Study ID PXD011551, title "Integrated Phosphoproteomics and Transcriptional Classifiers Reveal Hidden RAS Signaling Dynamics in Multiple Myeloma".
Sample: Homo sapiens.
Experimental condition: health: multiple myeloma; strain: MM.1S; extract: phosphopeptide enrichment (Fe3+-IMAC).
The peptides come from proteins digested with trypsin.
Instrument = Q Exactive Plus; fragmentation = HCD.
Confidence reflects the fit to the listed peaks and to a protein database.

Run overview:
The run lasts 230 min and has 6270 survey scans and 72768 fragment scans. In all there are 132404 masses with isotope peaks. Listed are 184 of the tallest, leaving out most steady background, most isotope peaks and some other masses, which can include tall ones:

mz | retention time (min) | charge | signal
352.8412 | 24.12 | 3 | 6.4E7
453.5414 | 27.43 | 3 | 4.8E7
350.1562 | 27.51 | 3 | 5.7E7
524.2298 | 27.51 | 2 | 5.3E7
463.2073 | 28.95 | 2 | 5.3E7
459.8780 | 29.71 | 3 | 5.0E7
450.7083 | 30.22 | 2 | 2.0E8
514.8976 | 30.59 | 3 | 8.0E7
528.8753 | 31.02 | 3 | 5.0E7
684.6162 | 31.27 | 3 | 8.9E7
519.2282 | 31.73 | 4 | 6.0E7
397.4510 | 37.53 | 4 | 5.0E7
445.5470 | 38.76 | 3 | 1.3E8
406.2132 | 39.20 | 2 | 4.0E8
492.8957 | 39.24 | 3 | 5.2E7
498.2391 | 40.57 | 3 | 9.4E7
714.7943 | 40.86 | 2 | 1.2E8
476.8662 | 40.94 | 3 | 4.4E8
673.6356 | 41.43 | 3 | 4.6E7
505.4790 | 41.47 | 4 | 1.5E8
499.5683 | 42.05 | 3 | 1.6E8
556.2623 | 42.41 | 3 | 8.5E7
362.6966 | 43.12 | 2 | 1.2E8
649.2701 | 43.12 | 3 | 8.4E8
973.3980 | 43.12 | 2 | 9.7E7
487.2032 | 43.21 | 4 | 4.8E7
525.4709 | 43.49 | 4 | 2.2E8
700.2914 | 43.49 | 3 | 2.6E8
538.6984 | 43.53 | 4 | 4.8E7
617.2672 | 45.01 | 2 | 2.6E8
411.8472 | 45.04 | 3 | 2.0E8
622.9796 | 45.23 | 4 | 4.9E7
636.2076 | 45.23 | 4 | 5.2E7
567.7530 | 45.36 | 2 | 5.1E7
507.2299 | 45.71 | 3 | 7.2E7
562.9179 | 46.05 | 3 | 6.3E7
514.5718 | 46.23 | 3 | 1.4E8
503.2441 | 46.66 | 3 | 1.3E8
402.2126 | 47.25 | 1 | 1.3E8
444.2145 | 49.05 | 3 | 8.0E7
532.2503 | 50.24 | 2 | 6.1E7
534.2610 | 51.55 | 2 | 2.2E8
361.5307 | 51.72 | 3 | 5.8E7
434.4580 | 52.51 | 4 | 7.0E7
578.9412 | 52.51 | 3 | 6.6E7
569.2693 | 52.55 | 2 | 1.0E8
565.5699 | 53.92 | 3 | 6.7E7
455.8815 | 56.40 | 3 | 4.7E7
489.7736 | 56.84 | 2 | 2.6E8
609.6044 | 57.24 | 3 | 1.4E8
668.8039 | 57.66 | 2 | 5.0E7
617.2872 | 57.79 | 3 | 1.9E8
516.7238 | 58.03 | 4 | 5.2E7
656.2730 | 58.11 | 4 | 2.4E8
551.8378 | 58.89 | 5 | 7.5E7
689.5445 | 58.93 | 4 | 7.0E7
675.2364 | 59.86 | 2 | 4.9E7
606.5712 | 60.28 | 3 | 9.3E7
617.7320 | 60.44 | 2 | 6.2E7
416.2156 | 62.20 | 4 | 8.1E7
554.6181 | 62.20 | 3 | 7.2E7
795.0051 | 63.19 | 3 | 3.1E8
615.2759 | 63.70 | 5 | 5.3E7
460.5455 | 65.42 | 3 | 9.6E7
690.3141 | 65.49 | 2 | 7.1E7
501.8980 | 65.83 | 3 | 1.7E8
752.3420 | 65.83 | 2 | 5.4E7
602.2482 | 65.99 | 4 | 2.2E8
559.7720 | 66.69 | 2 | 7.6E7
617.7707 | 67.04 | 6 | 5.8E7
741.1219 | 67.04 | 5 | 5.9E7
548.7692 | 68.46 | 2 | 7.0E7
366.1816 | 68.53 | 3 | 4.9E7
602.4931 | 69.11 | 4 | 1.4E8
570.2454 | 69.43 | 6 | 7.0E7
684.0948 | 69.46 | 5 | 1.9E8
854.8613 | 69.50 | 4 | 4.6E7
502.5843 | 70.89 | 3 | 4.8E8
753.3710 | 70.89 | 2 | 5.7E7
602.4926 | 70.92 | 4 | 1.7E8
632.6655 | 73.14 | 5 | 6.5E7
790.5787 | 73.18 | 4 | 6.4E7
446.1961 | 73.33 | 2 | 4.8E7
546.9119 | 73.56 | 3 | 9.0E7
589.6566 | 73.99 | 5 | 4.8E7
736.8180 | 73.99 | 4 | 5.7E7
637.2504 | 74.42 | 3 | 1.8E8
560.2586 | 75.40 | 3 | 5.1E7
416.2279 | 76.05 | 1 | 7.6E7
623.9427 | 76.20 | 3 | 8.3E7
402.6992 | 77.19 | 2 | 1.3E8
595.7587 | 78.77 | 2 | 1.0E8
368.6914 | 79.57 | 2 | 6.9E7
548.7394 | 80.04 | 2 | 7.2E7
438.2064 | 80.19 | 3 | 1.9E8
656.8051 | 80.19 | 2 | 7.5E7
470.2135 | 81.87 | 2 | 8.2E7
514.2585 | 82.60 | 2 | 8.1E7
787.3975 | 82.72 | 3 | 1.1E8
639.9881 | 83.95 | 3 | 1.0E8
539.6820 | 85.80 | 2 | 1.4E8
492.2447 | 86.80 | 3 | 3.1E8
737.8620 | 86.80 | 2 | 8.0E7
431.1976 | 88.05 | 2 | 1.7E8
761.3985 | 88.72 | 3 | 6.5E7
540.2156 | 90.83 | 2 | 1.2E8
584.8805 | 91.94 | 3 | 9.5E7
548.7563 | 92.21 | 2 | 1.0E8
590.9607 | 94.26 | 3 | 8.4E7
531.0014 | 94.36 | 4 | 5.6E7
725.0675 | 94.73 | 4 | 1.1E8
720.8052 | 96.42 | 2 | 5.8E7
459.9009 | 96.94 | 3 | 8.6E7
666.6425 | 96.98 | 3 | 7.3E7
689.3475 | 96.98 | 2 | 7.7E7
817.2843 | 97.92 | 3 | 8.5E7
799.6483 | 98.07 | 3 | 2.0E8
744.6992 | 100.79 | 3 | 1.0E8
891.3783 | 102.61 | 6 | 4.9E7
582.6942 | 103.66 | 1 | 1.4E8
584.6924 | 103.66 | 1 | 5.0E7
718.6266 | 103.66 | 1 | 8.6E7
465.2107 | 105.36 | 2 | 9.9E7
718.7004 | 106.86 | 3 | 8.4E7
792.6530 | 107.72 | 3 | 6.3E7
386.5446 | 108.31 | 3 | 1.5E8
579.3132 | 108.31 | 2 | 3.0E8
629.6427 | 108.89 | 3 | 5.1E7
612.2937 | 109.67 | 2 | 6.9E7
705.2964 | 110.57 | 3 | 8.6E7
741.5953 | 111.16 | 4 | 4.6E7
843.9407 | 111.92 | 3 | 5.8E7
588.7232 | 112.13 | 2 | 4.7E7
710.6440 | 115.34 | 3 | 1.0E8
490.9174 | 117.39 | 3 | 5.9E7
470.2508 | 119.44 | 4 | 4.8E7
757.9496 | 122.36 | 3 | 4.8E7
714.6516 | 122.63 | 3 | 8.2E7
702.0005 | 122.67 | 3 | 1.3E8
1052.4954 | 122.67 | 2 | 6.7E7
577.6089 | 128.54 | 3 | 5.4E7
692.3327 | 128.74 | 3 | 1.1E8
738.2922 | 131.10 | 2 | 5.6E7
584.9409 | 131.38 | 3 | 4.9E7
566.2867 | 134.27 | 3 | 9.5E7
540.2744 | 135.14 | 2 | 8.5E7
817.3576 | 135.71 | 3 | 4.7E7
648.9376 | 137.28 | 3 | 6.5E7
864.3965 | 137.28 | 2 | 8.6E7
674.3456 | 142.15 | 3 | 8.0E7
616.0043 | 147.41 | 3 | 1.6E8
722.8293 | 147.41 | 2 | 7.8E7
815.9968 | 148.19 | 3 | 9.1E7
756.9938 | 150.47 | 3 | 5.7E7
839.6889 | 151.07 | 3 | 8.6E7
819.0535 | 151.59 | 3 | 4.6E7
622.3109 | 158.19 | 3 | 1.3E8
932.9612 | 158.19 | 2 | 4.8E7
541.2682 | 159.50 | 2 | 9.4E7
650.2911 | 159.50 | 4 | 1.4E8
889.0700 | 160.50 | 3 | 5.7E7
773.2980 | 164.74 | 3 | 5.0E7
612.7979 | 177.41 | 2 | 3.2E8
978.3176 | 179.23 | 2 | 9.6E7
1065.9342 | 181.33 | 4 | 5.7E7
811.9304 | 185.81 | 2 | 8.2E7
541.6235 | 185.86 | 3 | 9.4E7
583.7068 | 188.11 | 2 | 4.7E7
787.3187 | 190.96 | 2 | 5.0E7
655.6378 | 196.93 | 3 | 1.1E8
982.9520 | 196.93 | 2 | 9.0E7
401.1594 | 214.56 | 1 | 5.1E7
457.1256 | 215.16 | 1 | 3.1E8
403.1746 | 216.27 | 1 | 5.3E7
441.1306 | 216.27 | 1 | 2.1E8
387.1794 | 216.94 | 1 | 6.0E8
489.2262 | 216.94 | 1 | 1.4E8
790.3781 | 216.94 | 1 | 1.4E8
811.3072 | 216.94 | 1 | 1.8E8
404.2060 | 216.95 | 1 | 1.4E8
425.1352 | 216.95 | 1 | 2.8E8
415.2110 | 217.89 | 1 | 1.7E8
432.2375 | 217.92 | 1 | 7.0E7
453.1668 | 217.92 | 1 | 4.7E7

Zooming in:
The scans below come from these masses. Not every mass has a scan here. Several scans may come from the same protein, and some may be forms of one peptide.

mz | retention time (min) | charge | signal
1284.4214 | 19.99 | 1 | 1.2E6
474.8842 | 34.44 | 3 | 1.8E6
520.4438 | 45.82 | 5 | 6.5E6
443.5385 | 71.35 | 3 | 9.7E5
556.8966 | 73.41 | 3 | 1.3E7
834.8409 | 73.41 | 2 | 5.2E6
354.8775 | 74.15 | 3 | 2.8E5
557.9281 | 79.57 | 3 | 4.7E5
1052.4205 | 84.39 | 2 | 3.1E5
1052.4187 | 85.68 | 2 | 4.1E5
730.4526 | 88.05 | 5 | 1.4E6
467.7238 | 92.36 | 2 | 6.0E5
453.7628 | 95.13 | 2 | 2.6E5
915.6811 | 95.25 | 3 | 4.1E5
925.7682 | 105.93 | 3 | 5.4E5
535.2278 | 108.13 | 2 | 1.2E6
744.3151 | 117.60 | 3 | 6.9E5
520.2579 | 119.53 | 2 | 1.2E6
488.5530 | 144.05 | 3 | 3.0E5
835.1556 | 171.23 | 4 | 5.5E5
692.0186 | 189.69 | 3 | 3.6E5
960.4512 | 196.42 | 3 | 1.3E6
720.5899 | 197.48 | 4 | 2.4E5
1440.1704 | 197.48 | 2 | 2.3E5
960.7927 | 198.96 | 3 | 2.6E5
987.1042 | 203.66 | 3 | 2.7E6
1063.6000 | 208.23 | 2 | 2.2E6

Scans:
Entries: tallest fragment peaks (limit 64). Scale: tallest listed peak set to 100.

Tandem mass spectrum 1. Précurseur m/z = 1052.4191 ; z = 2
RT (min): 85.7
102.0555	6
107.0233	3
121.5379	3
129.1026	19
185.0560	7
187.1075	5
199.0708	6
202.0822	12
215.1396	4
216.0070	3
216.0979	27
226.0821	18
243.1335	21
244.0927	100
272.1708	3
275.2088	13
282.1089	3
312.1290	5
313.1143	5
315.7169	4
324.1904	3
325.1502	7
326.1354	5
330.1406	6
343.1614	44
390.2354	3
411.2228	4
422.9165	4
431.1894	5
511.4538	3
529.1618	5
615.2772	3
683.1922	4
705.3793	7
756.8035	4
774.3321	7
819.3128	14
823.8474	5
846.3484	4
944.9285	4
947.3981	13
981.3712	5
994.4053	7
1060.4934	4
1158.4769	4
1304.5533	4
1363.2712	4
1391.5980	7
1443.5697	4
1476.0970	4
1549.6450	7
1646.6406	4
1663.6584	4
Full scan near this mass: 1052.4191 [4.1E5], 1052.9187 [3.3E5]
Rank 1: NEVNGTSEDIKSEGDTQS(ph)N, probable
From: Luc7-like protein 3 (LUC7L3, O95232)
Ions assigned: y4 = 529.1618; y10 = 1158.4769; b2 = 244.0927; b3 = 343.1614; b6 = 615.2772; y2-H3PO4 = 202.0822; y3-H3PO4 = 330.1406; y4-H3PO4 = 431.1894; y6-H2O = 683.1922; y8-H3PO4 = 819.3128; y9-H3PO4 = 947.3981; y10-H3PO4 = 1060.4934; y12-H3PO4 = 1304.5533; y13-H3PO4 = 1391.5980; y15-H3PO4 = 1549.6450; b2-H2O = 226.0821; b3-H2O = 325.1502; b3-NH3 = 326.1354; a2 = 216.0979; immonium E = 102.0555

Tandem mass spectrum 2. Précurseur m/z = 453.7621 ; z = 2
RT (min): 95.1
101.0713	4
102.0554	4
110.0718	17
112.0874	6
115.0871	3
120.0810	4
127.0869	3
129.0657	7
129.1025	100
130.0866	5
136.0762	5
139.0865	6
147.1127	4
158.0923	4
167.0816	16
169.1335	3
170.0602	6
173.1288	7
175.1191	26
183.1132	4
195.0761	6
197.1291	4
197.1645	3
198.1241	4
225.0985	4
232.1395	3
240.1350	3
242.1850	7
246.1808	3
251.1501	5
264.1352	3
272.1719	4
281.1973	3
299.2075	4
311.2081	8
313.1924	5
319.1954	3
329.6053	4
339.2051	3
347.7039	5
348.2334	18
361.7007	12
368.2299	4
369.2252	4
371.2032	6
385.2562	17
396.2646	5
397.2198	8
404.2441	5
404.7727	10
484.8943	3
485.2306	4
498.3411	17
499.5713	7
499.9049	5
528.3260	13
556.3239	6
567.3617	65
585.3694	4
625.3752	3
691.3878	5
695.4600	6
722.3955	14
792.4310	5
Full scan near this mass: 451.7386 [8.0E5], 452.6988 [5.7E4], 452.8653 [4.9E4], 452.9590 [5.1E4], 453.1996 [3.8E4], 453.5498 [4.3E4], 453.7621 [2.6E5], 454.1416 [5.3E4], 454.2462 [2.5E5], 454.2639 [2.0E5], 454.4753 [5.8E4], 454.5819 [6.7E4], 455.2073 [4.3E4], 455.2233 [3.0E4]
Rank 1: LKS(ph)LPLR, confident
From: G patch domain-containing protein 1 (GPATCH1, Q9BRR8)
Ions assigned: y1 = 175.1191; y3 = 385.2562; y4 = 498.3411; y6²⁺ = 397.2198; b2 = 242.1850; y1-NH3 = 158.0923; y3-NH3 = 368.2299; y5-H3PO4 = 567.3617; y6-H3PO4 = 695.4600; y6-H3PO4²⁺ = 348.2334; b3-H3PO4 = 311.2081; prec-H3PO4²⁺ = 404.7727; immonium R-NH3 = 112.0874

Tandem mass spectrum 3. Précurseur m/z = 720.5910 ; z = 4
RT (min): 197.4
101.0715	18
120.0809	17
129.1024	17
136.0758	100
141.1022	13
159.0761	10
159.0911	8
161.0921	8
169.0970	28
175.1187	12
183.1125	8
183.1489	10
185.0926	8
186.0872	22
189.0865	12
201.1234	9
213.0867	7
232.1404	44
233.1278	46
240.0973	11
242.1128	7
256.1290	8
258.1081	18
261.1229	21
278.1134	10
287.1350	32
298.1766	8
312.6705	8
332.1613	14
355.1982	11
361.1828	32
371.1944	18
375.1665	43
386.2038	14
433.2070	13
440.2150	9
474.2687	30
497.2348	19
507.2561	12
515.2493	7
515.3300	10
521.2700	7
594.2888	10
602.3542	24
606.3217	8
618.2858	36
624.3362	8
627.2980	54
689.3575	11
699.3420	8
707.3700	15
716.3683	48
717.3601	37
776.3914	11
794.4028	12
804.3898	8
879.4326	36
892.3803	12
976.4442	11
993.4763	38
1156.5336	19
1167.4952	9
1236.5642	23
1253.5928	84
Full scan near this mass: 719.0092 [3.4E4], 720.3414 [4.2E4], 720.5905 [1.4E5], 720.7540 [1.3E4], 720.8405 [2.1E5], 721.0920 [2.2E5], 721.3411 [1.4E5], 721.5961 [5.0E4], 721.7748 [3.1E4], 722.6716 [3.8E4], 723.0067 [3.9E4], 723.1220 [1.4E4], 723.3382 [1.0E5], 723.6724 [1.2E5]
Rank 1: TSSISGPLS(ph)PAYTGQVPYNYNQLEGR, possible / TSS(ph)ISGPLSPAYTGQVPYNYNQLEGR, unlikely / TSSIS(ph)GPLSPAYTGQVPYNYNQLEGR, unlikely
From: Isoform 2 of Spectrin beta chain, non-erythrocytic 1 (SPTBN1, Q01082-3), if the peptide is right
Ions assigned (best match): y1 = 175.1187; y2 = 232.1404; y3 = 361.1828; y4 = 474.2687; y6 = 716.3683; y7 = 879.4326; y7²⁺ = 440.2150; y8 = 993.4763; y8²⁺ = 497.2348; y9 = 1156.5336; y10 = 1253.5928; y10²⁺ = 627.2980; b2 = 189.0865; y6-NH3 = 699.3420; y8-NH3 = 976.4442; y10-NH3 = 1236.5642; y10-H2O²⁺ = 618.2858; b3-H2O = 258.1081; b4-H2O = 371.1944; b6-H2O = 515.2493; b9-H2O = 892.3803; a2 = 161.0921; int(PA-CO) = 141.1022; int(TG) = 159.0761; int(PA) = 169.0970; int(SI-H2O) = 183.1125; int(GQ) = 186.0872; int(SI) = 201.1234; int(PY-CO) = 233.1278; int(SGP) = 242.1128; int(PY) = 261.1229; int(YN) = 278.1134; int(TGQ) = 287.1350; int(PAY) = 332.1613; int(ISGP) = 355.1982; int(PYN) = 375.1665; int(TGQV) = 386.2038; int(PAYT) = 433.2070; immonium Q = 101.0715; immonium Y = 136.0758

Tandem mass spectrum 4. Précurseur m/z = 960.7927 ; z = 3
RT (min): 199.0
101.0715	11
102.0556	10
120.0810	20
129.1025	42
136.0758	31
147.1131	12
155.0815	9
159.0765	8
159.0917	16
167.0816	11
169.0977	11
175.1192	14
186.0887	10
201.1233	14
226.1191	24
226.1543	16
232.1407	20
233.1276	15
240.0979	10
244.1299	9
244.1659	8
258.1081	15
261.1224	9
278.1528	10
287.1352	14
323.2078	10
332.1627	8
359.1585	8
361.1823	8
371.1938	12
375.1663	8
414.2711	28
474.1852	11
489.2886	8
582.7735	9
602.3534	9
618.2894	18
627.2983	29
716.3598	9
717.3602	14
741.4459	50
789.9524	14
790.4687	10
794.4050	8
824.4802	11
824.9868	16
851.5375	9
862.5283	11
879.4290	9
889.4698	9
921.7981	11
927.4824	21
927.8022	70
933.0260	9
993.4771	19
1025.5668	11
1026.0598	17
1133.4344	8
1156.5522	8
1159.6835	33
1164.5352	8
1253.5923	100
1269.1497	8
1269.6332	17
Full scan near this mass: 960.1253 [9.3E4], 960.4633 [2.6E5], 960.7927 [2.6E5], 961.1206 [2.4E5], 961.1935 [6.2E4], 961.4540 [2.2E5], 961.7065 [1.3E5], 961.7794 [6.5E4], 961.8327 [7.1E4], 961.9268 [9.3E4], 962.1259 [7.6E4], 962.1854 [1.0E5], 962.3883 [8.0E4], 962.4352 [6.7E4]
Rank 1: TSSISGPLSPAY(ph)TGQVPYNYNQLEGR at M+1, unlikely / TSSISGPLS(ph)PAYTGQVPYNYNQLEGR at M+1, unlikely / TS(ph)SISGPLSPAYTGQVPYNYNQLEGR at M+1, unlikely / TSS(ph)ISGPLSPAYTGQVPYNYNQLEGR at M+1, unlikely
From: Isoform 2 of Spectrin beta chain, non-erythrocytic 1 (SPTBN1, Q01082-3), if the peptide is right
Ions assigned (best match): y1 = 175.1192; y2 = 232.1407; y3 = 361.1823; y6 = 716.3598; y7 = 879.4290; y8 = 993.4771; y9 = 1156.5522; y10 = 1253.5923; y10²⁺ = 627.2983; b10 = 927.4824; y10-H2O²⁺ = 618.2894; b3-H2O = 258.1081; b4-H2O = 371.1938; prec-H3PO4³⁺ = 927.8022; int(TGQ) = 287.1352; int(PYN) = 375.1663; immonium Q = 101.0715; immonium E = 102.0556; immonium Y = 136.0758; y6+i = 717.3602

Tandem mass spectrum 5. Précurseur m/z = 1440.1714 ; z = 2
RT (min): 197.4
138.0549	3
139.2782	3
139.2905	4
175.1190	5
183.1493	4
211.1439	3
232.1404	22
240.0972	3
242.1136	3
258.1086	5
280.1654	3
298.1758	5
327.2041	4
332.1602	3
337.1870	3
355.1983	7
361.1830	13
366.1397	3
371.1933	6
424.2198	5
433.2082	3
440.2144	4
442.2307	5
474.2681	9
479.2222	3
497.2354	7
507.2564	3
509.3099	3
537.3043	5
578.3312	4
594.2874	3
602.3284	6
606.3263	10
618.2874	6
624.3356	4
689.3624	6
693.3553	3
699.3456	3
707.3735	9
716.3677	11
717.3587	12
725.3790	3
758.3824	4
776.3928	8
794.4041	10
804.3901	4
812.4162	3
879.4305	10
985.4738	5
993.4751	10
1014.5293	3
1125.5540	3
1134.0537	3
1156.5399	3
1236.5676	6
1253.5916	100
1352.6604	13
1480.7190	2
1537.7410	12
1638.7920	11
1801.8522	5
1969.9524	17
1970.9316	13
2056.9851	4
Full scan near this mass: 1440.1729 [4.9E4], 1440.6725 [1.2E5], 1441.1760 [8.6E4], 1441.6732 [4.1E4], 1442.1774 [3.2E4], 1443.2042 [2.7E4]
Rank 1: TSSIS(ph)GPLSPAYTGQVPYNYNQLEGR, possible / TSS(ph)ISGPLSPAYTGQVPYNYNQLEGR, unlikely / TS(ph)SISGPLSPAYTGQVPYNYNQLEGR, unlikely / T(ph)SSISGPLSPAYTGQVPYNYNQLEGR, unlikely
From: Isoform 2 of Spectrin beta chain, non-erythrocytic 1 (SPTBN1, Q01082-3)
Ions assigned (best match): y1 = 175.1190; y2 = 232.1404; y3 = 361.1830; y4 = 474.2681; y5 = 602.3284; y6 = 716.3677; y7 = 879.4305; y8 = 993.4751; y9 = 1156.5399; y10 = 1253.5916; y11 = 1352.6604; y12 = 1480.7190; y13 = 1537.7410; y14 = 1638.7920; y15 = 1801.8522; y17 = 1969.9524; y17²⁺ = 985.4738; y18 = 2056.9851; y20²⁺ = 1134.0537; y6-NH3 = 699.3456; y10-NH3 = 1236.5676; y20-NH3²⁺ = 1125.5540; b3-H2O = 258.1086; b4-H2O = 371.1933; b8-H3PO4 = 725.3790; b9-H3PO4 = 812.4162; int(PL-CO) = 183.1493; int(PL) = 211.1439; int(PLS-H2O) = 280.1654; int(PLS) = 298.1758; int(PAY) = 332.1602; int(GPLS) = 355.1983; int(PAYT) = 433.2082; int(PAYTGQ) = 618.2874

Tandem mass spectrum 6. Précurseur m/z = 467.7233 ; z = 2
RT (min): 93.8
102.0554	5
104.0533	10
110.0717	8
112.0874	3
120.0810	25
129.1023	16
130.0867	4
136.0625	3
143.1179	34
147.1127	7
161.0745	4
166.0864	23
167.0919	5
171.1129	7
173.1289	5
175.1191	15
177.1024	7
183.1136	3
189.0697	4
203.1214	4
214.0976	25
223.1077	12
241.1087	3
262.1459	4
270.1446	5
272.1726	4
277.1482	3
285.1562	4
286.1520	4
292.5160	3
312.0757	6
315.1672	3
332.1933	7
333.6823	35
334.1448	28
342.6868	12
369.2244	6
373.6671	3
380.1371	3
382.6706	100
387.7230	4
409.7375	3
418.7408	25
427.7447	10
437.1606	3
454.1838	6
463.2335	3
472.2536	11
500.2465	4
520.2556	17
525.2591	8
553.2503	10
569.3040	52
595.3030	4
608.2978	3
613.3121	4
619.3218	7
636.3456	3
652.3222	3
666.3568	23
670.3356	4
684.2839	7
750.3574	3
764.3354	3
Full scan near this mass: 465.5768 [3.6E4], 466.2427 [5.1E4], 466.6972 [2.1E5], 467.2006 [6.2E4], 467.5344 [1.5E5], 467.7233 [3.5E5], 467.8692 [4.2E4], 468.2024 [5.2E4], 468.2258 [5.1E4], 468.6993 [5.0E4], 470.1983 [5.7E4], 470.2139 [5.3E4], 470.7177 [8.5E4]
Rank 1: GLPPS(ph)VER, confident
From: RNA binding motif protein, X-linked-like-1 (RBMXL1, Q96E39)
Ions assigned: y1 = 175.1191; y5²⁺ = 334.1448; y6 = 764.3354; y6²⁺ = 382.6706; b2 = 171.1129; y2-H2O = 286.1520; y4-H3PO4 = 472.2536; y5-H3PO4 = 569.3040; y5-H3PO4²⁺ = 285.1562; y6-H3PO4 = 666.3568; y6-H3PO4²⁺ = 333.6823; y6-H2O²⁺ = 373.6671; a2 = 143.1179; immonium E = 102.0554; immonium R-NH3 = 112.0874

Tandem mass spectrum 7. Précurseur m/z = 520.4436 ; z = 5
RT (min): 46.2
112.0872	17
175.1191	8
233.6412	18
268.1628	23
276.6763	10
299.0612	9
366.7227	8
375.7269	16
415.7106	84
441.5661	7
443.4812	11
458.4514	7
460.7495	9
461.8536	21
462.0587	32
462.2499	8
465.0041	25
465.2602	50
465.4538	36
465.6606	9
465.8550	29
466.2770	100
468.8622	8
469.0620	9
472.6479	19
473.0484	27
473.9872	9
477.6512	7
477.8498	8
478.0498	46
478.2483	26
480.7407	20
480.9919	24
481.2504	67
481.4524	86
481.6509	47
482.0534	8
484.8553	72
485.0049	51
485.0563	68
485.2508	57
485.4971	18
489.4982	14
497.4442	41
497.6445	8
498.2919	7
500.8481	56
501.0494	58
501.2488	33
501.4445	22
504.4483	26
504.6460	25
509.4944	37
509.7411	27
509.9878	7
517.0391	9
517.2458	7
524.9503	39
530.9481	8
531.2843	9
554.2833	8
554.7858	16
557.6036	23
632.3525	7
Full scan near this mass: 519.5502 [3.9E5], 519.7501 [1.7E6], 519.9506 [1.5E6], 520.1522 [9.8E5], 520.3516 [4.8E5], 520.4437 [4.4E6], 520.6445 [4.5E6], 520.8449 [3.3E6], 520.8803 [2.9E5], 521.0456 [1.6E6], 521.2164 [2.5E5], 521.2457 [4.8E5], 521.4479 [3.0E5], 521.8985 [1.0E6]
Rank 1: no peptide assigned

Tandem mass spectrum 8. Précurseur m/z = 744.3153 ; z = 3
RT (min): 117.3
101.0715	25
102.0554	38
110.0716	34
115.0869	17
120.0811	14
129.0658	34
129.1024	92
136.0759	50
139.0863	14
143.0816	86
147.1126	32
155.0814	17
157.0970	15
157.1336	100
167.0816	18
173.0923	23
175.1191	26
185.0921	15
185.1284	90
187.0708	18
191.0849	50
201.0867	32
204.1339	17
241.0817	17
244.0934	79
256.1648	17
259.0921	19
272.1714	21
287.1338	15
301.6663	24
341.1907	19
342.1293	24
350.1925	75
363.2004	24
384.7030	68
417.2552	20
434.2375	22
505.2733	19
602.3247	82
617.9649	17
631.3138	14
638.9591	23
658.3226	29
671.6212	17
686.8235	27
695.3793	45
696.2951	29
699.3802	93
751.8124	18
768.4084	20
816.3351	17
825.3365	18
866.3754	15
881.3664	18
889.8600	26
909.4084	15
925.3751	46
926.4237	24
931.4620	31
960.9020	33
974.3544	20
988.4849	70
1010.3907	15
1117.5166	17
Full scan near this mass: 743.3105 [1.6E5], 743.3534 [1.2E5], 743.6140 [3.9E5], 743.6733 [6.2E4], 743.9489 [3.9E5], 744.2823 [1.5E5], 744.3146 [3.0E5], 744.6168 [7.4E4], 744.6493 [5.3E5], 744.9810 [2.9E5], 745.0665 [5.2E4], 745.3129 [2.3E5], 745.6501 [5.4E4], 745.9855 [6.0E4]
Rank 1: GADAGSSGGTGPTEGYS(ph)PPAASTR, confident
From: Protein VCF1 (VCF1, Q969W3)
Ions assigned: y1 = 175.1191; y3 = 363.2004; y4 = 434.2375; y5 = 505.2733; y6 = 602.3247; y6²⁺ = 301.6663; y7 = 699.3802; y7²⁺ = 350.1925; y8 = 866.3754; b2 = 129.0658; b3 = 244.0934; y7-H2O²⁺ = 341.1907; y8-H3PO4 = 768.4084; y8-H3PO4²⁺ = 384.7030; y9-H3PO4 = 931.4620; y10-H3PO4 = 988.4849; y11-H3PO4 = 1117.5166; y13-H3PO4²⁺ = 658.3226; y14-H3PO4²⁺ = 686.8235; a2 = 101.0715; int(AA-CO) = 115.0869; int(AA) = 143.0816; int(GP) = 155.0814; int(AD) = 187.0708; immonium E = 102.0554; immonium Y = 136.0759

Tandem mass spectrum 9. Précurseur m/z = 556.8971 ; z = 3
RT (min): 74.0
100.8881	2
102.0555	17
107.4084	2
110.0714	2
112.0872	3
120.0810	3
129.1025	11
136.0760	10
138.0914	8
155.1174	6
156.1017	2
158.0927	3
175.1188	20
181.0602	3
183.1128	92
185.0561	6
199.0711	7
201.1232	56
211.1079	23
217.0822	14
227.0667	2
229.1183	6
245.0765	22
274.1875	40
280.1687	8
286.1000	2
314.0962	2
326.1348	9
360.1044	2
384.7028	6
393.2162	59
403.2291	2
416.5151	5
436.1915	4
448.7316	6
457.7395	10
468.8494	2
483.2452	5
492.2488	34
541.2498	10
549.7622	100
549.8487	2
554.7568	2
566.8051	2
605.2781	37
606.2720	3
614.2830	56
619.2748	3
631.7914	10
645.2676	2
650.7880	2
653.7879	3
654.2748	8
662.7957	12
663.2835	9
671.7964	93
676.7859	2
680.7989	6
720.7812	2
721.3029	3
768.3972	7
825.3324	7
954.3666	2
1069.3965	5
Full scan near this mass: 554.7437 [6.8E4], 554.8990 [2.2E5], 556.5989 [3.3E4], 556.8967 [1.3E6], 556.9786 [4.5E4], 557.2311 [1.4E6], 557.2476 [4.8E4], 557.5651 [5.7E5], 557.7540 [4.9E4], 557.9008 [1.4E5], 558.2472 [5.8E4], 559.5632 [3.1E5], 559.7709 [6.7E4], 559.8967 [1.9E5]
Rank 1: EVDEDS(ph)EPEREVR, confident
From: Ubiquitin carboxyl-terminal hydrolase 39 (USP39, Q53GS9)
Ions assigned: y1 = 175.1188; y2 = 274.1875; y3 = 403.2291; y4²⁺ = 280.1687; y6²⁺ = 393.2162; y7²⁺ = 457.7395; y11²⁺ = 720.7812; b2 = 229.1183; y1-NH3 = 158.0927; y6-NH3 = 768.3972; y6-NH3²⁺ = 384.7028; y7-H2O²⁺ = 448.7316; y8-H3PO4²⁺ = 492.2488; y9-H3PO4²⁺ = 549.7622; y10-H3PO4²⁺ = 614.2830; y11-H3PO4²⁺ = 671.7964; b2-H2O = 211.1079; b3-H2O = 326.1348; a1 = 102.0555; a2 = 201.1232; int(DE-CO) = 217.0822; int(DE-H2O) = 227.0667; int(DE) = 245.0765; int(DED) = 360.1044; immonium R-NH3 = 112.0872

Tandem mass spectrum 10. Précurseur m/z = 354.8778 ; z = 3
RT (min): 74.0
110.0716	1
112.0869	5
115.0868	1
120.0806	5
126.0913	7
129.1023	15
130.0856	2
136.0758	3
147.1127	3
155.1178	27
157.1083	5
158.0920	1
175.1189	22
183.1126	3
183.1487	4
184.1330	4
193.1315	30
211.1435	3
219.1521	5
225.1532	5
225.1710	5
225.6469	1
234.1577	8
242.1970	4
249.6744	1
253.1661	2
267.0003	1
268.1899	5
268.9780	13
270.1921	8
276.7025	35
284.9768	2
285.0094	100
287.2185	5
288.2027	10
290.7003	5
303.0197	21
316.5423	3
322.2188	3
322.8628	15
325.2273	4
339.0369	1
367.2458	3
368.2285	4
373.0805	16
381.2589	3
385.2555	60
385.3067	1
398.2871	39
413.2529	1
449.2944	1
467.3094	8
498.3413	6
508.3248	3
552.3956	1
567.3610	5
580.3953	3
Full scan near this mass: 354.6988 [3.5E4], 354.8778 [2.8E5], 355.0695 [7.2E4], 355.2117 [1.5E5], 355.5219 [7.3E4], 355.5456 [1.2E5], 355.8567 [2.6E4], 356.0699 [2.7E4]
Compared with scan 2, the neutral mass is about 156.10 Da heavier. The peaks in common include scan 2's y1, y3 and y4. Moved by the same mass: scan 2's b2 to 398.2871 (b3 here).
Rank 1: RLKS(ph)LPLR, confident
From: G patch domain-containing protein 1 (GPATCH1, Q9BRR8)
Ions assigned: y1 = 175.1189; y2 = 288.2027; y3 = 385.2555; y3²⁺ = 193.1315; y4 = 498.3413; y4²⁺ = 249.6744; b2 = 270.1921; b3 = 398.2871; y1-H2O = 157.1083; y1-NH3 = 158.0920; y3-H2O = 367.2458; y3-NH3 = 368.2285; y5-H3PO4 = 567.3610; b2-NH3 = 253.1661; b3-NH3 = 381.2589; b4-H3PO4 = 467.3094; b4-H3PO4²⁺ = 234.1577; b5-H3PO4 = 580.3953; b5-H3PO4²⁺ = 290.7003; a2 = 242.1970; prec-H3PO4³⁺ = 322.2188; immonium R-NH3 = 112.0869

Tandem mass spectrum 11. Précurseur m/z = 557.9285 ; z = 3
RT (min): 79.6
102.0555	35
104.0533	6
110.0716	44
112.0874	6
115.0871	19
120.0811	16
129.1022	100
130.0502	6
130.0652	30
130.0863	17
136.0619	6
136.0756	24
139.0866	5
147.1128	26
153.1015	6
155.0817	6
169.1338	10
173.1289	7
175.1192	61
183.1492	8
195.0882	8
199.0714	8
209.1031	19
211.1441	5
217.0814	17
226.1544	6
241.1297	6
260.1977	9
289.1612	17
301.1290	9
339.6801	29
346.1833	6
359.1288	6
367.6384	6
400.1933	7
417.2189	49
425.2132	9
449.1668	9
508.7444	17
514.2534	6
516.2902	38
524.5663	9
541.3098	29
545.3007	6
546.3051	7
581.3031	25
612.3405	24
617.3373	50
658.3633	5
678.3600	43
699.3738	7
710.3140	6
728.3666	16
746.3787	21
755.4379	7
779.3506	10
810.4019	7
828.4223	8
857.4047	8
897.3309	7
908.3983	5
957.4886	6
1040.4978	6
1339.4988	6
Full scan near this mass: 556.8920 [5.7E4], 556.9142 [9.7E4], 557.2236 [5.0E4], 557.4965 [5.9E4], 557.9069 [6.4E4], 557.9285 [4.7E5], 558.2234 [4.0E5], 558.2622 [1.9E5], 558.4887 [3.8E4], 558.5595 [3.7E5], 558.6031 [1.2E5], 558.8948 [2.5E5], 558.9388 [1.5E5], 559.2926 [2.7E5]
Rank 1: TRLS(ph)TASEETVQNR, likely / TRLST(ph)ASEETVQNR, unlikely
From: WD repeat-containing protein 62 (WDR62, O43379)
Ions assigned (best match): y1 = 175.1192; y2 = 289.1612; y3 = 417.2189; y4 = 516.2902; y5 = 617.3373; y6 = 746.3787; b6 = 710.3140; y3-NH3 = 400.1933; y6-H2O = 728.3666; y7-H2O = 857.4047; b2-NH3 = 241.1297; b5-H3PO4 = 541.3098; b6-H3PO4 = 612.3405; b7-H3PO4 = 699.3738; b7-H2O = 779.3506; b8-H3PO4 = 828.4223; b8-H2O = 908.3983; immonium E = 102.0555; immonium R-NH3 = 112.0874

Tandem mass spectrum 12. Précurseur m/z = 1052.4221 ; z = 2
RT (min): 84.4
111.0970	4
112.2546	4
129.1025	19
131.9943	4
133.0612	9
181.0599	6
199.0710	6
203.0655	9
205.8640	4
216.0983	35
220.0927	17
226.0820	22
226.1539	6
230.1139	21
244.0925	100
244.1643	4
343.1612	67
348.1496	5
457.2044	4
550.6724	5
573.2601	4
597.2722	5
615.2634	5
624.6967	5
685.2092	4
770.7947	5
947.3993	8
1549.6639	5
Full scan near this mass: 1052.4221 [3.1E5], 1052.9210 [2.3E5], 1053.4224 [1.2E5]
Rank 1: NEVNGTSEDIKS(ph)EGDTQSN, possible / NEVNGTS(ph)EDIKSEGDTQSN, unlikely / NEVNGTSEDIKSEGDT(ph)QSN, unlikely / NEVNGT(ph)SEDIKSEGDTQSN, unlikely
From: Luc7-like protein 3 (LUC7L3, O95232)
Ions assigned (best match): y1 = 133.0612; y2 = 220.0927; y3 = 348.1496; b2 = 244.0925; b3 = 343.1612; b4 = 457.2044; y2-NH3 = 203.0655; y9-H3PO4 = 947.3993; y15-H3PO4 = 1549.6639; b2-H2O = 226.0820; a2 = 216.0983; int(TQ) = 230.1139

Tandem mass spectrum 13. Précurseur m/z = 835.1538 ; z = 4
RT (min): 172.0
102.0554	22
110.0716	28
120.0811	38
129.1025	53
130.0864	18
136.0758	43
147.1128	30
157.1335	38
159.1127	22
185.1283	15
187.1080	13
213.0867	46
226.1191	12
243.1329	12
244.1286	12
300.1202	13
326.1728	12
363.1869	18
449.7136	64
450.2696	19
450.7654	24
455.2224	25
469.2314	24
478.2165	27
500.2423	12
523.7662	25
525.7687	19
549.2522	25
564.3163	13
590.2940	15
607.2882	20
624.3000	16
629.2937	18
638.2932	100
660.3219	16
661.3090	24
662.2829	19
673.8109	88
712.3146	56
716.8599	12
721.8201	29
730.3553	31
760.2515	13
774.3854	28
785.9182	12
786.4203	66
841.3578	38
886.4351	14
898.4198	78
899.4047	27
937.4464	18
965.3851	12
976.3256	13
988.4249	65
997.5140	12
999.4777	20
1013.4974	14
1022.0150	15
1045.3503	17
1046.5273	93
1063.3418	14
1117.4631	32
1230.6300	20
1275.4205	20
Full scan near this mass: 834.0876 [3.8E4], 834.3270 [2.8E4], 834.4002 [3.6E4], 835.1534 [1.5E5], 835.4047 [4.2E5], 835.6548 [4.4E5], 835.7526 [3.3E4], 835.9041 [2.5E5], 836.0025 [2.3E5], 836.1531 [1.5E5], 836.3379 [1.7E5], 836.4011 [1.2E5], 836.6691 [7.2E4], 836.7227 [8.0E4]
Rank 1: no reliable match

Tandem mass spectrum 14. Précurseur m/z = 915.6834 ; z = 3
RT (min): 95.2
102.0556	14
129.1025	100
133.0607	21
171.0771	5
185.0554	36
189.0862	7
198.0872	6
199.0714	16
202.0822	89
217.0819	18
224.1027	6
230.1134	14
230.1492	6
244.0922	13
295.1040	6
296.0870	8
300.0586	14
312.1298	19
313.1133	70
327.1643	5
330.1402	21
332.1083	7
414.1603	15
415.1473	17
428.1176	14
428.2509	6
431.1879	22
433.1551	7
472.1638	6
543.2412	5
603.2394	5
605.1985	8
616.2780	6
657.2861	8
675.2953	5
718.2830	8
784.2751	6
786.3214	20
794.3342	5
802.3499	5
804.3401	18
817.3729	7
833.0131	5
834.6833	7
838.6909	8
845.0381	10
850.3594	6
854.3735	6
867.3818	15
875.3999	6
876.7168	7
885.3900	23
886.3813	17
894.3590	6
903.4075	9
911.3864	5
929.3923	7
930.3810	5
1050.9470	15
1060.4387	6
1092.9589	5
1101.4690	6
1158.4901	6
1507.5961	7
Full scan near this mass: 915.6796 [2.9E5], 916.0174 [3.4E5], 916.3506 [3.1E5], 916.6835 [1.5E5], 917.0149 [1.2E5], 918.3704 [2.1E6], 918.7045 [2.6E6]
Rank 1: ESDTKNEVN(deam)GT(ph)SEDIKSEGDTQS(ph)N, likely / ESDTKNEVNGTSEDIKS(ph)EGDTQS(ph)N at M+1, unlikely / ESDTKNEVNGTS(ph)EDIKSEGDTQS(ph)N at M+1, unlikely
From: Luc7-like protein 3 (LUC7L3, O95232)
Ions assigned (best match): y1 = 133.0607; y2 = 300.0586; y3 = 428.1176; b2 = 217.0819; b3 = 332.1083; b4 = 433.1551; b6 = 675.2953; b7 = 804.3401; b8 = 903.4075; y2-H3PO4 = 202.0822; y3-H3PO4 = 330.1402; y4-H3PO4 = 431.1879; y6-H3PO4 = 603.2394; b2-H2O = 199.0714; b4-H2O = 415.1473; b5-H2O = 543.2412; b6-H2O = 657.2861; b7-H2O = 786.3214; b8-H2O = 885.3900; b8-NH3 = 886.3813; a1 = 102.0556; a2 = 189.0862; int(TQ) = 230.1134; int(TK) = 230.1492; int(NE) = 244.0922

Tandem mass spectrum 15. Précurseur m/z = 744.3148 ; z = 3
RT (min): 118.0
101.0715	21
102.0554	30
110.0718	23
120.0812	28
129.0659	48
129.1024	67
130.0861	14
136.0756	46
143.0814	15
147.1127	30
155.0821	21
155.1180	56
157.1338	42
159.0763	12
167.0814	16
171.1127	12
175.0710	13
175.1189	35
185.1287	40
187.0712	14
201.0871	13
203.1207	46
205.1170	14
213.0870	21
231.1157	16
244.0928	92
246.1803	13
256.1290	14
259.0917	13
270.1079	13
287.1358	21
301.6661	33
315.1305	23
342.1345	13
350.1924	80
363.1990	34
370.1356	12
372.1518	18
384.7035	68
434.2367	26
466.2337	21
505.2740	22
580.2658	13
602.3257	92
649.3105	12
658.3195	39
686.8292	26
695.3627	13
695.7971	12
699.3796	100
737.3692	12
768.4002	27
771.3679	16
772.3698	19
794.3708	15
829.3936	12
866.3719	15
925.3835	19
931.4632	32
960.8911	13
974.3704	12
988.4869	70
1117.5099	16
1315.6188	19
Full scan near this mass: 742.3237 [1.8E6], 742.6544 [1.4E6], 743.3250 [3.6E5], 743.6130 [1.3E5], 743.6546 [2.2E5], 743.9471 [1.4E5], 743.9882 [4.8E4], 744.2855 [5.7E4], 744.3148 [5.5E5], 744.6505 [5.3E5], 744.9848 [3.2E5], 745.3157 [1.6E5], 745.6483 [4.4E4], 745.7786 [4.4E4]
Same precursor as scan 8. The peaks in common include that scan's y3, y4, y5, y6, y6²⁺, y7, y7²⁺ and y8.
Rank 1: GADAGSSGGTGPTEGYS(ph)PPAASTR, confident
From: Protein VCF1 (VCF1, Q969W3)
Ions assigned: y1 = 175.1189; y3 = 363.1990; y4 = 434.2367; y5 = 505.2740; y6 = 602.3257; y6²⁺ = 301.6661; y7 = 699.3796; y7²⁺ = 350.1924; y8 = 866.3719; b2 = 129.0659; b3 = 244.0928; b4 = 315.1305; b5 = 372.1518; y8-H3PO4 = 768.4002; y8-H3PO4²⁺ = 384.7035; y9-H3PO4 = 931.4632; y9-H3PO4²⁺ = 466.2337; y10-H3PO4 = 988.4869; y13-H3PO4 = 1315.6188; y13-H3PO4²⁺ = 658.3195; y14-H3PO4²⁺ = 686.8292; y17-H3PO4²⁺ = 794.3708; a2 = 101.0715; a4 = 287.1358; int(AA) = 143.0814; int(GP) = 155.0821; int(GT) = 159.0763; int(SS) = 175.0710; int(AD) = 187.0712; int(TGP) = 256.1290; immonium E = 102.0554; immonium Y = 136.0756

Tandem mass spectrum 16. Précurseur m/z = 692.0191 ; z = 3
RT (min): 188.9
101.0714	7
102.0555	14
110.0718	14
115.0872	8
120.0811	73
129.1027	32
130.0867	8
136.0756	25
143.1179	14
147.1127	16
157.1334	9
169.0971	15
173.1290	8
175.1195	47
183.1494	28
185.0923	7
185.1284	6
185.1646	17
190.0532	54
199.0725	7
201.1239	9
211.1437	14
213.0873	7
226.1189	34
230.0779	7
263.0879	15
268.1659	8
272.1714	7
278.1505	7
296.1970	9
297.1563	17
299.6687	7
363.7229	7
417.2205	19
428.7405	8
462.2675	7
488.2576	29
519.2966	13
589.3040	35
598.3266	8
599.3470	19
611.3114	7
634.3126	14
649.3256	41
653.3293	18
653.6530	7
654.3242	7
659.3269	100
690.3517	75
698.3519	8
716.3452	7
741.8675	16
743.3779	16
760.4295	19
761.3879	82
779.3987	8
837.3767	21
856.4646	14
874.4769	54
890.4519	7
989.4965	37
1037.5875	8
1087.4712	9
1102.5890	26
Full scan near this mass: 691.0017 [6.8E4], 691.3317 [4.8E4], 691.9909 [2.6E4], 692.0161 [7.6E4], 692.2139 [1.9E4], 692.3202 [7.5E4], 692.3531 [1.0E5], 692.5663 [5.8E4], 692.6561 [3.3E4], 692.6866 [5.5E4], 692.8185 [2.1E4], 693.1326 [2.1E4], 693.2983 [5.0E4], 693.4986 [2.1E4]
Rank 1: VLT(ph)PPQAAGDGILATTANQR, confident
From: PHD finger protein 12 (PHF12, Q96QT6)
Ions assigned: y1 = 175.1195; y3 = 417.2205; y4 = 488.2576; y5 = 589.3040; y6 = 690.3517; y7 = 761.3879; y8 = 874.4769; b6 = 716.3452; b11 = 1087.4712; y7-H2O = 743.3779; y8-H2O = 856.4646; y8-H2O²⁺ = 428.7405; b3-H3PO4 = 296.1970; b8-H3PO4 = 760.4295; b11-H3PO4 = 989.4965; b12-H3PO4 = 1102.5890; a2 = 185.1646; int(GDG) = 230.0779; int(PQA) = 297.1563; immonium Q = 101.0714

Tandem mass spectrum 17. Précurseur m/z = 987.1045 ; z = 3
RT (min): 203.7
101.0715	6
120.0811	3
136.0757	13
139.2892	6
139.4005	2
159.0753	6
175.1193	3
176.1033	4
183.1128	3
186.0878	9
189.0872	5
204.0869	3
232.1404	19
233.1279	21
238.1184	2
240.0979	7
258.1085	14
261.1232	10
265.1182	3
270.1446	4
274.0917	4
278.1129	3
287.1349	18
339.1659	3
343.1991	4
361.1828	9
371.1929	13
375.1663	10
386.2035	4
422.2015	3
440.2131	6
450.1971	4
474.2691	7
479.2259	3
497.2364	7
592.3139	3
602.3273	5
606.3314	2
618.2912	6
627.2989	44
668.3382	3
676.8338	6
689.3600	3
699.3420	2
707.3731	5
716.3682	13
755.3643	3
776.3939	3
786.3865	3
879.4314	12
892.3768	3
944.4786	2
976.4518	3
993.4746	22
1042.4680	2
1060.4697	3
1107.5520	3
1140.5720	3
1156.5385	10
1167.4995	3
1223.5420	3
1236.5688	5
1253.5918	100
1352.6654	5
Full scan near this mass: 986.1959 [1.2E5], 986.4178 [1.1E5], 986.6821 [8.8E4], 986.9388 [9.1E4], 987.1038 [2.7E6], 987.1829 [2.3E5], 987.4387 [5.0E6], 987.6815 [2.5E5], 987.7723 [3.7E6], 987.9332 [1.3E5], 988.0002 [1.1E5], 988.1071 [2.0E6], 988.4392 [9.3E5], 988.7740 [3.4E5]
Rank 1: TSS(ph)ISGPLS(ph)PAYTGQVPYNYNQLEGR, possible / TSSIS(ph)GPLS(ph)PAYTGQVPYNYNQLEGR, unlikely / TSS(ph)IS(ph)GPLSPAYTGQVPYNYNQLEGR, unlikely
From: Isoform 2 of Spectrin beta chain, non-erythrocytic 1 (SPTBN1, Q01082-3)
Ions assigned (best match): y1 = 175.1193; y2 = 232.1404; y3 = 361.1828; y4 = 474.2691; y5 = 602.3273; y6 = 716.3682; y7 = 879.4314; y8 = 993.4746; y8²⁺ = 497.2364; y9 = 1156.5385; y10 = 1253.5918; y10²⁺ = 627.2989; y11 = 1352.6654; y11²⁺ = 676.8338; b2 = 189.0872; y6-NH3 = 699.3420; y8-NH3 = 976.4518; y10-NH3 = 1236.5688; y10-H2O²⁺ = 618.2912; b3-H3PO4 = 258.1085; b4-H3PO4 = 371.1929; b9-H3PO4 = 892.3768; b11-H3PO4 = 1060.4697; b12-H3PO4 = 1223.5420; int(TG) = 159.0753; int(GQ) = 186.0878; int(PY-CO) = 233.1279; int(PY) = 261.1232; int(YT) = 265.1182; int(YN) = 278.1129; int(TGQ) = 287.1349; int(PYN) = 375.1663; int(TGQV) = 386.2035; int(YTGQ) = 450.1971; immonium Q = 101.0715; immonium Y = 136.0757

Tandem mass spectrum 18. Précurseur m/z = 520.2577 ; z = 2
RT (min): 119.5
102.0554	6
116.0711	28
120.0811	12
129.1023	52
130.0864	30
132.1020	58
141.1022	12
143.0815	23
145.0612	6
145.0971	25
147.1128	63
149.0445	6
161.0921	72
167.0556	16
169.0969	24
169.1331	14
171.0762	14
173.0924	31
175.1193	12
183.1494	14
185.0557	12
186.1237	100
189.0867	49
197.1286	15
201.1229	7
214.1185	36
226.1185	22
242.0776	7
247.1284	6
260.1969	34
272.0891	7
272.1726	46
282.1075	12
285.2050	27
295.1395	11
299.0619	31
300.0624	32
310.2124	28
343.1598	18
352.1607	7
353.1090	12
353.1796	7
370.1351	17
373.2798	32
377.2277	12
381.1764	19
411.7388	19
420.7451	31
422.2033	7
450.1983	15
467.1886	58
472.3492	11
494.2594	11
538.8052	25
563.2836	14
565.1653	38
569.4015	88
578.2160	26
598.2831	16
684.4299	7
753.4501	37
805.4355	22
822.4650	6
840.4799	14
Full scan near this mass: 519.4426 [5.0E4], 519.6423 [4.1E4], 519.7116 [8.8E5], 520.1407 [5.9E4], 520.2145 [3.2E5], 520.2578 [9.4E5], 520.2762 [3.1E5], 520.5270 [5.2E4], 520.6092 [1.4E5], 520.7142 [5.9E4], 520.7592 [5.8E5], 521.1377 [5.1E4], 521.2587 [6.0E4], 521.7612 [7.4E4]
Rank 1: TSS(ph)DPVLLK, confident
From: SH2 domain-containing protein 3A (SH2D3A, Q9BRG2)
Ions assigned: y1 = 147.1128; y2 = 260.1969; y3 = 373.2798; y4 = 472.3492; y5 = 569.4015; y5²⁺ = 285.2050; y6 = 684.4299; b2 = 189.0867; y1-H2O = 129.1023; y1-NH3 = 130.0864; y7-H3PO4 = 753.4501; y7-H3PO4²⁺ = 377.2277; y8-H3PO4 = 840.4799; y8-H3PO4²⁺ = 420.7451; b2-H2O = 171.0762; a2 = 161.0921; int(PVL) = 310.2124

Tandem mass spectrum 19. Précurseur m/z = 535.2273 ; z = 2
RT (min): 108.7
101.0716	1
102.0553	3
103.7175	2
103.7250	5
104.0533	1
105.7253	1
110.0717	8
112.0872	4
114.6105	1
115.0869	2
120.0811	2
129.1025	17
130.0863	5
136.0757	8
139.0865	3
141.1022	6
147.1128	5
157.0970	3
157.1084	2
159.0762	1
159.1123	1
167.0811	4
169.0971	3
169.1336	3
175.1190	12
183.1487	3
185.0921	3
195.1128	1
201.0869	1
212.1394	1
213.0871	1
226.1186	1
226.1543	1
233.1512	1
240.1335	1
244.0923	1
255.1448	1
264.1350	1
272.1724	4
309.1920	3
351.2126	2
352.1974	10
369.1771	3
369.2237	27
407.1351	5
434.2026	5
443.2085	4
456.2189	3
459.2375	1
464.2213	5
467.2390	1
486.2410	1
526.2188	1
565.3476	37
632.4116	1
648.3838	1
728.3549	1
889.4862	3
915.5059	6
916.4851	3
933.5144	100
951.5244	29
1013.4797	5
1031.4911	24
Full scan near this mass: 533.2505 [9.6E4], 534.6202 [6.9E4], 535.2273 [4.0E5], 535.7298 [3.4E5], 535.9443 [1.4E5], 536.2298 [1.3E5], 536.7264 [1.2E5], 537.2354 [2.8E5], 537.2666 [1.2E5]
Rank 1: AT(ph)AT(ph)PVPPR, confident
From: Lamin-B1 (LMNB1, P20700)
Ions assigned: y1 = 175.1190; y2 = 272.1724; y3 = 369.2237; y5 = 565.3476; y1-H2O = 157.1084; y2-NH3 = 255.1448; y3-H2O = 351.2126; y3-NH3 = 352.1974; y6-H3PO4 = 648.3838; y6-H2O = 728.3549; b3-H3PO4 = 226.1186; b4-H3PO4 = 407.1351; prec-H3PO4²⁺ = 486.2410; prec-H2O²⁺ = 526.2188; immonium R-NH3 = 112.0872

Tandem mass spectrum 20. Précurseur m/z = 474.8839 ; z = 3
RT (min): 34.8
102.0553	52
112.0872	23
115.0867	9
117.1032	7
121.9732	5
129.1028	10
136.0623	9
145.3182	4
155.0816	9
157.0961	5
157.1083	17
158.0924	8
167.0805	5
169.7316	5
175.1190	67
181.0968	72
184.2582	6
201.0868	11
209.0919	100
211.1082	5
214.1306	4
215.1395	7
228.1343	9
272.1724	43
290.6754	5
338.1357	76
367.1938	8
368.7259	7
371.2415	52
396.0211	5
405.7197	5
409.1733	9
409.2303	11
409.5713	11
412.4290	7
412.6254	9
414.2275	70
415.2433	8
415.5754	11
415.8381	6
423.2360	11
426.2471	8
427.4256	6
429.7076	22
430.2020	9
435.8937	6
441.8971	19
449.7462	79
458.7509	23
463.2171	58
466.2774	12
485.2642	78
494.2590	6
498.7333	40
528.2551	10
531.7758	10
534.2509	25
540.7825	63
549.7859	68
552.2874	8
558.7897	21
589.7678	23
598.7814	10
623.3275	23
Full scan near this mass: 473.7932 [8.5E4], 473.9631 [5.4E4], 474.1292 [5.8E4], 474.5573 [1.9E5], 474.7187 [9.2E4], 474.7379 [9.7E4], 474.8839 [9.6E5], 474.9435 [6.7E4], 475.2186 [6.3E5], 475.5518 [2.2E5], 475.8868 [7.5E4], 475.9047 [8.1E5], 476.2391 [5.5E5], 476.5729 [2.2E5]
Rank 1: EPEAASSRGS(ph)PVR, likely / EPEAAS(ph)SRGSPVR, unlikely / EPEAASS(ph)RGSPVR, unlikely
From: Ubiquitin carboxyl-terminal hydrolase 39 (USP39, Q53GS9)
Ions assigned (best match): y1 = 175.1190; y3 = 371.2415; y8²⁺ = 463.2171; y9²⁺ = 498.7333; y10²⁺ = 534.2509; y11²⁺ = 598.7814; y1-H2O = 157.1083; y1-NH3 = 158.0924; y8-H3PO4²⁺ = 414.2275; y9-H3PO4²⁺ = 449.7462; y10-H3PO4²⁺ = 485.2642; y11-H3PO4²⁺ = 549.7859; y11-H2O²⁺ = 589.7678; b2-H2O = 209.0919; b3-H2O = 338.1357; b4-H2O = 409.1733; a1 = 102.0553; int(EA) = 201.0868; int(RG) = 214.1306; immonium R-NH3 = 112.0872

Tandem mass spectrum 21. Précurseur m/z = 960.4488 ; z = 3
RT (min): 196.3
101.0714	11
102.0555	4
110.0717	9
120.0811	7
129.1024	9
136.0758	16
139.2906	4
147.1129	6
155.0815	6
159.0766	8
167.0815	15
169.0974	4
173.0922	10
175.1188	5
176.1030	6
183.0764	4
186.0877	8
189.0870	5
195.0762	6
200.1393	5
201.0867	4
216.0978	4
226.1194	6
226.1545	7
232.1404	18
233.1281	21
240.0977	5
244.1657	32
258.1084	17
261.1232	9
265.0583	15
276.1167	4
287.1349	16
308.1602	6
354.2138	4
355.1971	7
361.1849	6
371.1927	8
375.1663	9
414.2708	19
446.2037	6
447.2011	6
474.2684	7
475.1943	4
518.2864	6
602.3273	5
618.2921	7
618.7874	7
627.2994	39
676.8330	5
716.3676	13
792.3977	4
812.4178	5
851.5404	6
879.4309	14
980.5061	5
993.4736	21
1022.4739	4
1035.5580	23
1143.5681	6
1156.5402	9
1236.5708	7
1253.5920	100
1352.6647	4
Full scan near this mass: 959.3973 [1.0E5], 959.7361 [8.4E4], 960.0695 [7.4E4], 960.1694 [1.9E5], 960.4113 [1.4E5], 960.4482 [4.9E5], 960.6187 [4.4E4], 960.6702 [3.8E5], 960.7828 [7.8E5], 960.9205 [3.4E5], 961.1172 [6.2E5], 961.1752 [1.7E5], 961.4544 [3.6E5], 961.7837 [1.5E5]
Rank 1: TSSISGPLS(ph)PAYTGQVPYNYNQLEGR, likely / TSSIS(ph)GPLSPAYTGQVPYNYNQLEGR, unlikely
From: Isoform 2 of Spectrin beta chain, non-erythrocytic 1 (SPTBN1, Q01082-3)
Ions assigned (best match): y1 = 175.1188; y2 = 232.1404; y3 = 361.1849; y4 = 474.2684; y5 = 602.3273; y6 = 716.3676; y7 = 879.4309; y8 = 993.4736; y9 = 1156.5402; y10 = 1253.5920; y10²⁺ = 627.2994; y11 = 1352.6647; y11²⁺ = 676.8330; b2 = 189.0870; b3 = 276.1167; y10-NH3 = 1236.5708; y10-H2O²⁺ = 618.2921; y10-NH3²⁺ = 618.7874; b3-H2O = 258.1084; b4-H2O = 371.1927; b9-H3PO4 = 812.4178; b11-H3PO4 = 980.5061; b12-H3PO4 = 1143.5681; int(GP) = 155.0815; int(TG) = 159.0766; int(PA) = 169.0974; int(GQ) = 186.0877; int(PY-CO) = 233.1281; int(PY) = 261.1232; int(S(ph)P) = 265.0583; int(TGQ) = 287.1349; int(ISGP) = 355.1971; int(PYN) = 375.1663; int(PLS(ph)P) = 475.1943; immonium Q = 101.0714; immonium E = 102.0555; immonium Y = 136.0758

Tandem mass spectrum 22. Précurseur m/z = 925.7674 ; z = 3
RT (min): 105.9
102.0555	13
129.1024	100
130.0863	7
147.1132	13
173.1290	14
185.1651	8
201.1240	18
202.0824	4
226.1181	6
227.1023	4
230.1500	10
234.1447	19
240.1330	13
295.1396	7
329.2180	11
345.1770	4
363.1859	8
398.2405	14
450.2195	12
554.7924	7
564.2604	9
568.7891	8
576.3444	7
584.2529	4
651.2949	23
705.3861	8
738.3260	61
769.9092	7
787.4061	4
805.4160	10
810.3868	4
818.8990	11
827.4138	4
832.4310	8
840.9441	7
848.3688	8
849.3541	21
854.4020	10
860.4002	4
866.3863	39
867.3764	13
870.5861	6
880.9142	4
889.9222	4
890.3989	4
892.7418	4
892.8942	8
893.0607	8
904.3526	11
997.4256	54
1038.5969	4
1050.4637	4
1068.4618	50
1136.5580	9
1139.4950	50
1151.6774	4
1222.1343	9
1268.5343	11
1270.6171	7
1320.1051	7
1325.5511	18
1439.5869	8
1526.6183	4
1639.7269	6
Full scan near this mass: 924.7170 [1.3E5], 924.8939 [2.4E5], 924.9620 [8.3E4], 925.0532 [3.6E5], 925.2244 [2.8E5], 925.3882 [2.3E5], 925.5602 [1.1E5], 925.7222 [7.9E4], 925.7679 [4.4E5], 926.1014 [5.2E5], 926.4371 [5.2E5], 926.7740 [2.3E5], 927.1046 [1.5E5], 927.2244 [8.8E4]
Rank 1: no reliable match

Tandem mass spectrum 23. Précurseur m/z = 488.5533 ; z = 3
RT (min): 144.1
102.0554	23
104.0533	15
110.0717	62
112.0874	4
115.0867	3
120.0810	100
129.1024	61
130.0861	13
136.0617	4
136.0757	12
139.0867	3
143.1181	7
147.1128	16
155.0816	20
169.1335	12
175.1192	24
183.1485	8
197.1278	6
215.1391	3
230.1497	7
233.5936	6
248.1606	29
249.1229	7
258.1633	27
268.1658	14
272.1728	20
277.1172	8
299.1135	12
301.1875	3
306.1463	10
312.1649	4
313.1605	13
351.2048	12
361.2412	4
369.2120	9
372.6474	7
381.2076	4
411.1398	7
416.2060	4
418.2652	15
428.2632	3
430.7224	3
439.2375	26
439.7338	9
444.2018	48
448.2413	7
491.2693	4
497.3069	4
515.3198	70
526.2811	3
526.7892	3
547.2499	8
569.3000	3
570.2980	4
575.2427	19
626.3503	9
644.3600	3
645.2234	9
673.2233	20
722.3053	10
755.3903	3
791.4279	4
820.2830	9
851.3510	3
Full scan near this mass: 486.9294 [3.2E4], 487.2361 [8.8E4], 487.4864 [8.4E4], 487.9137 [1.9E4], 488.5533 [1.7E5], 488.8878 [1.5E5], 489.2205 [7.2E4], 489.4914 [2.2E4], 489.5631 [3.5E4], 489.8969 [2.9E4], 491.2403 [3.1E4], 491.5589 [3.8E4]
Rank 1: SRS(ph)MMFEPGLTK, possible / S(ph)RSMMFEPGLTK, possible
From: Death-associated protein kinase 1 (DAPK1, P53355)
Ions assigned (best match): y1 = 147.1128; y2 = 248.1606; y3 = 361.2412; y4 = 418.2652; y5 = 515.3198; y5²⁺ = 258.1633; y6 = 644.3600; y7 = 791.4279; b3 = 411.1398; b5 = 673.2233; b6 = 820.2830; y1-H2O = 129.1024; y1-NH3 = 130.0861; y2-H2O = 230.1497; y5-H2O = 497.3069; y6-H2O = 626.3503; b3-H3PO4 = 313.1605; b4-H3PO4 = 444.2018; b5-H3PO4 = 575.2427; b6-H3PO4 = 722.3053; b7-H3PO4 = 851.3510; a5 = 645.2234; int(PG) = 155.0816; int(LT-H2O) = 197.1278; int(LT) = 215.1391; int(FE-CO) = 249.1229; int(PGL) = 268.1658; int(FE) = 277.1172; int(PGLT) = 369.2120; immonium E = 102.0554; immonium M = 104.0533; immonium R-NH3 = 112.0874; immonium F = 120.0810

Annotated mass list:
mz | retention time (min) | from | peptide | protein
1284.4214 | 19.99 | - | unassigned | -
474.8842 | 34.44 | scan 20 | EPEAASSRGS(ph)PVR (site uncertain) | USP39
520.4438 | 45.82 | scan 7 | unassigned | -
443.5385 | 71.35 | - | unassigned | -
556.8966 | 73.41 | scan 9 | EVDEDS(ph)EPEREVR | USP39
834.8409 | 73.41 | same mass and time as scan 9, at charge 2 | EVDEDS(ph)EPEREVR | USP39
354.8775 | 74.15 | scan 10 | RLKS(ph)LPLR | GPATCH1
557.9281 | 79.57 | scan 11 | TRLS(ph)TASEETVQNR (site uncertain) | WDR62
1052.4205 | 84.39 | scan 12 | NEVNGTSEDIKS(ph)EGDTQSN (site uncertain) | LUC7L3
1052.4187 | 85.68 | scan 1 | NEVNGTSEDIKSEGDTQS(ph)N | LUC7L3
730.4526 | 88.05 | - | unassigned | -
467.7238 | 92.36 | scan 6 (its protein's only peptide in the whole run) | GLPPS(ph)VER | RBMXL1 (rests on one peptide)
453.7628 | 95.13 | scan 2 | LKS(ph)LPLR | GPATCH1
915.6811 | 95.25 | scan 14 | ESDTKNEVN(deam)GT(ph)SEDIKSEGDTQS(ph)N (modification uncertain) | LUC7L3
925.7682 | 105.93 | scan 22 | unassigned | -
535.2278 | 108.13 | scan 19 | AT(ph)AT(ph)PVPPR | LMNB1
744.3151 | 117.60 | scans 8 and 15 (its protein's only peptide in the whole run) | GADAGSSGGTGPTEGYS(ph)PPAASTR | VCF1 (rests on one peptide)
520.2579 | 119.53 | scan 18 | TSS(ph)DPVLLK | SH2D3A
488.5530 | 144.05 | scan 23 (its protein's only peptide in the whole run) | SRS(ph)MMFEPGLTK (site uncertain) | DAPK1 (rests on one peptide)
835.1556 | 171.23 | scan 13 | unassigned | -
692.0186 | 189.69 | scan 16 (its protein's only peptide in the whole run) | VLT(ph)PPQAAGDGILATTANQR | PHF12 (rests on one peptide)
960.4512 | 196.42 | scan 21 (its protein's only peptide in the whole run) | TSSISGPLS(ph)PAYTGQVPYNYNQLEGR (site uncertain) | SPTBN1 (rests on one peptide)
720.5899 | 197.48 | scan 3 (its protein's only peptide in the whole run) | TSSISGPLS(ph)PAYTGQVPYNYNQLEGR (only a guess) | SPTBN1, if the peptide is right (rests on one peptide)
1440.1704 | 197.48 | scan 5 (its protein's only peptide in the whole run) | TSSIS(ph)GPLSPAYTGQVPYNYNQLEGR (site uncertain) | SPTBN1 (rests on one peptide)
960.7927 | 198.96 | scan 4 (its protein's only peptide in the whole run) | TSSISGPLSPAY(ph)TGQVPYNYNQLEGR at M+1 (only a guess) | SPTBN1, if the peptide is right (rests on one peptide)
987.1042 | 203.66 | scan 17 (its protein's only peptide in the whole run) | TSS(ph)ISGPLS(ph)PAYTGQVPYNYNQLEGR (site uncertain) | SPTBN1 (rests on one peptide)
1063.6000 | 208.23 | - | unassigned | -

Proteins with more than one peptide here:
- Scans 1, 12 and 14: 2 peptides of Luc7-like protein 3 (LUC7L3, O95232). These scans cover residues 409-432 of its 432 residues.
- Scans 2 and 10: 2 peptides of G patch domain-containing protein 1 (GPATCH1, Q9BRR8). These scans cover residues 922-929 of its 931 residues.
- Scans 9 and 20: 2 peptides of Ubiquitin carboxyl-terminal hydrolase 39 (USP39, Q53GS9). These scans cover residues 37-49 and 77-89 of its 565 residues.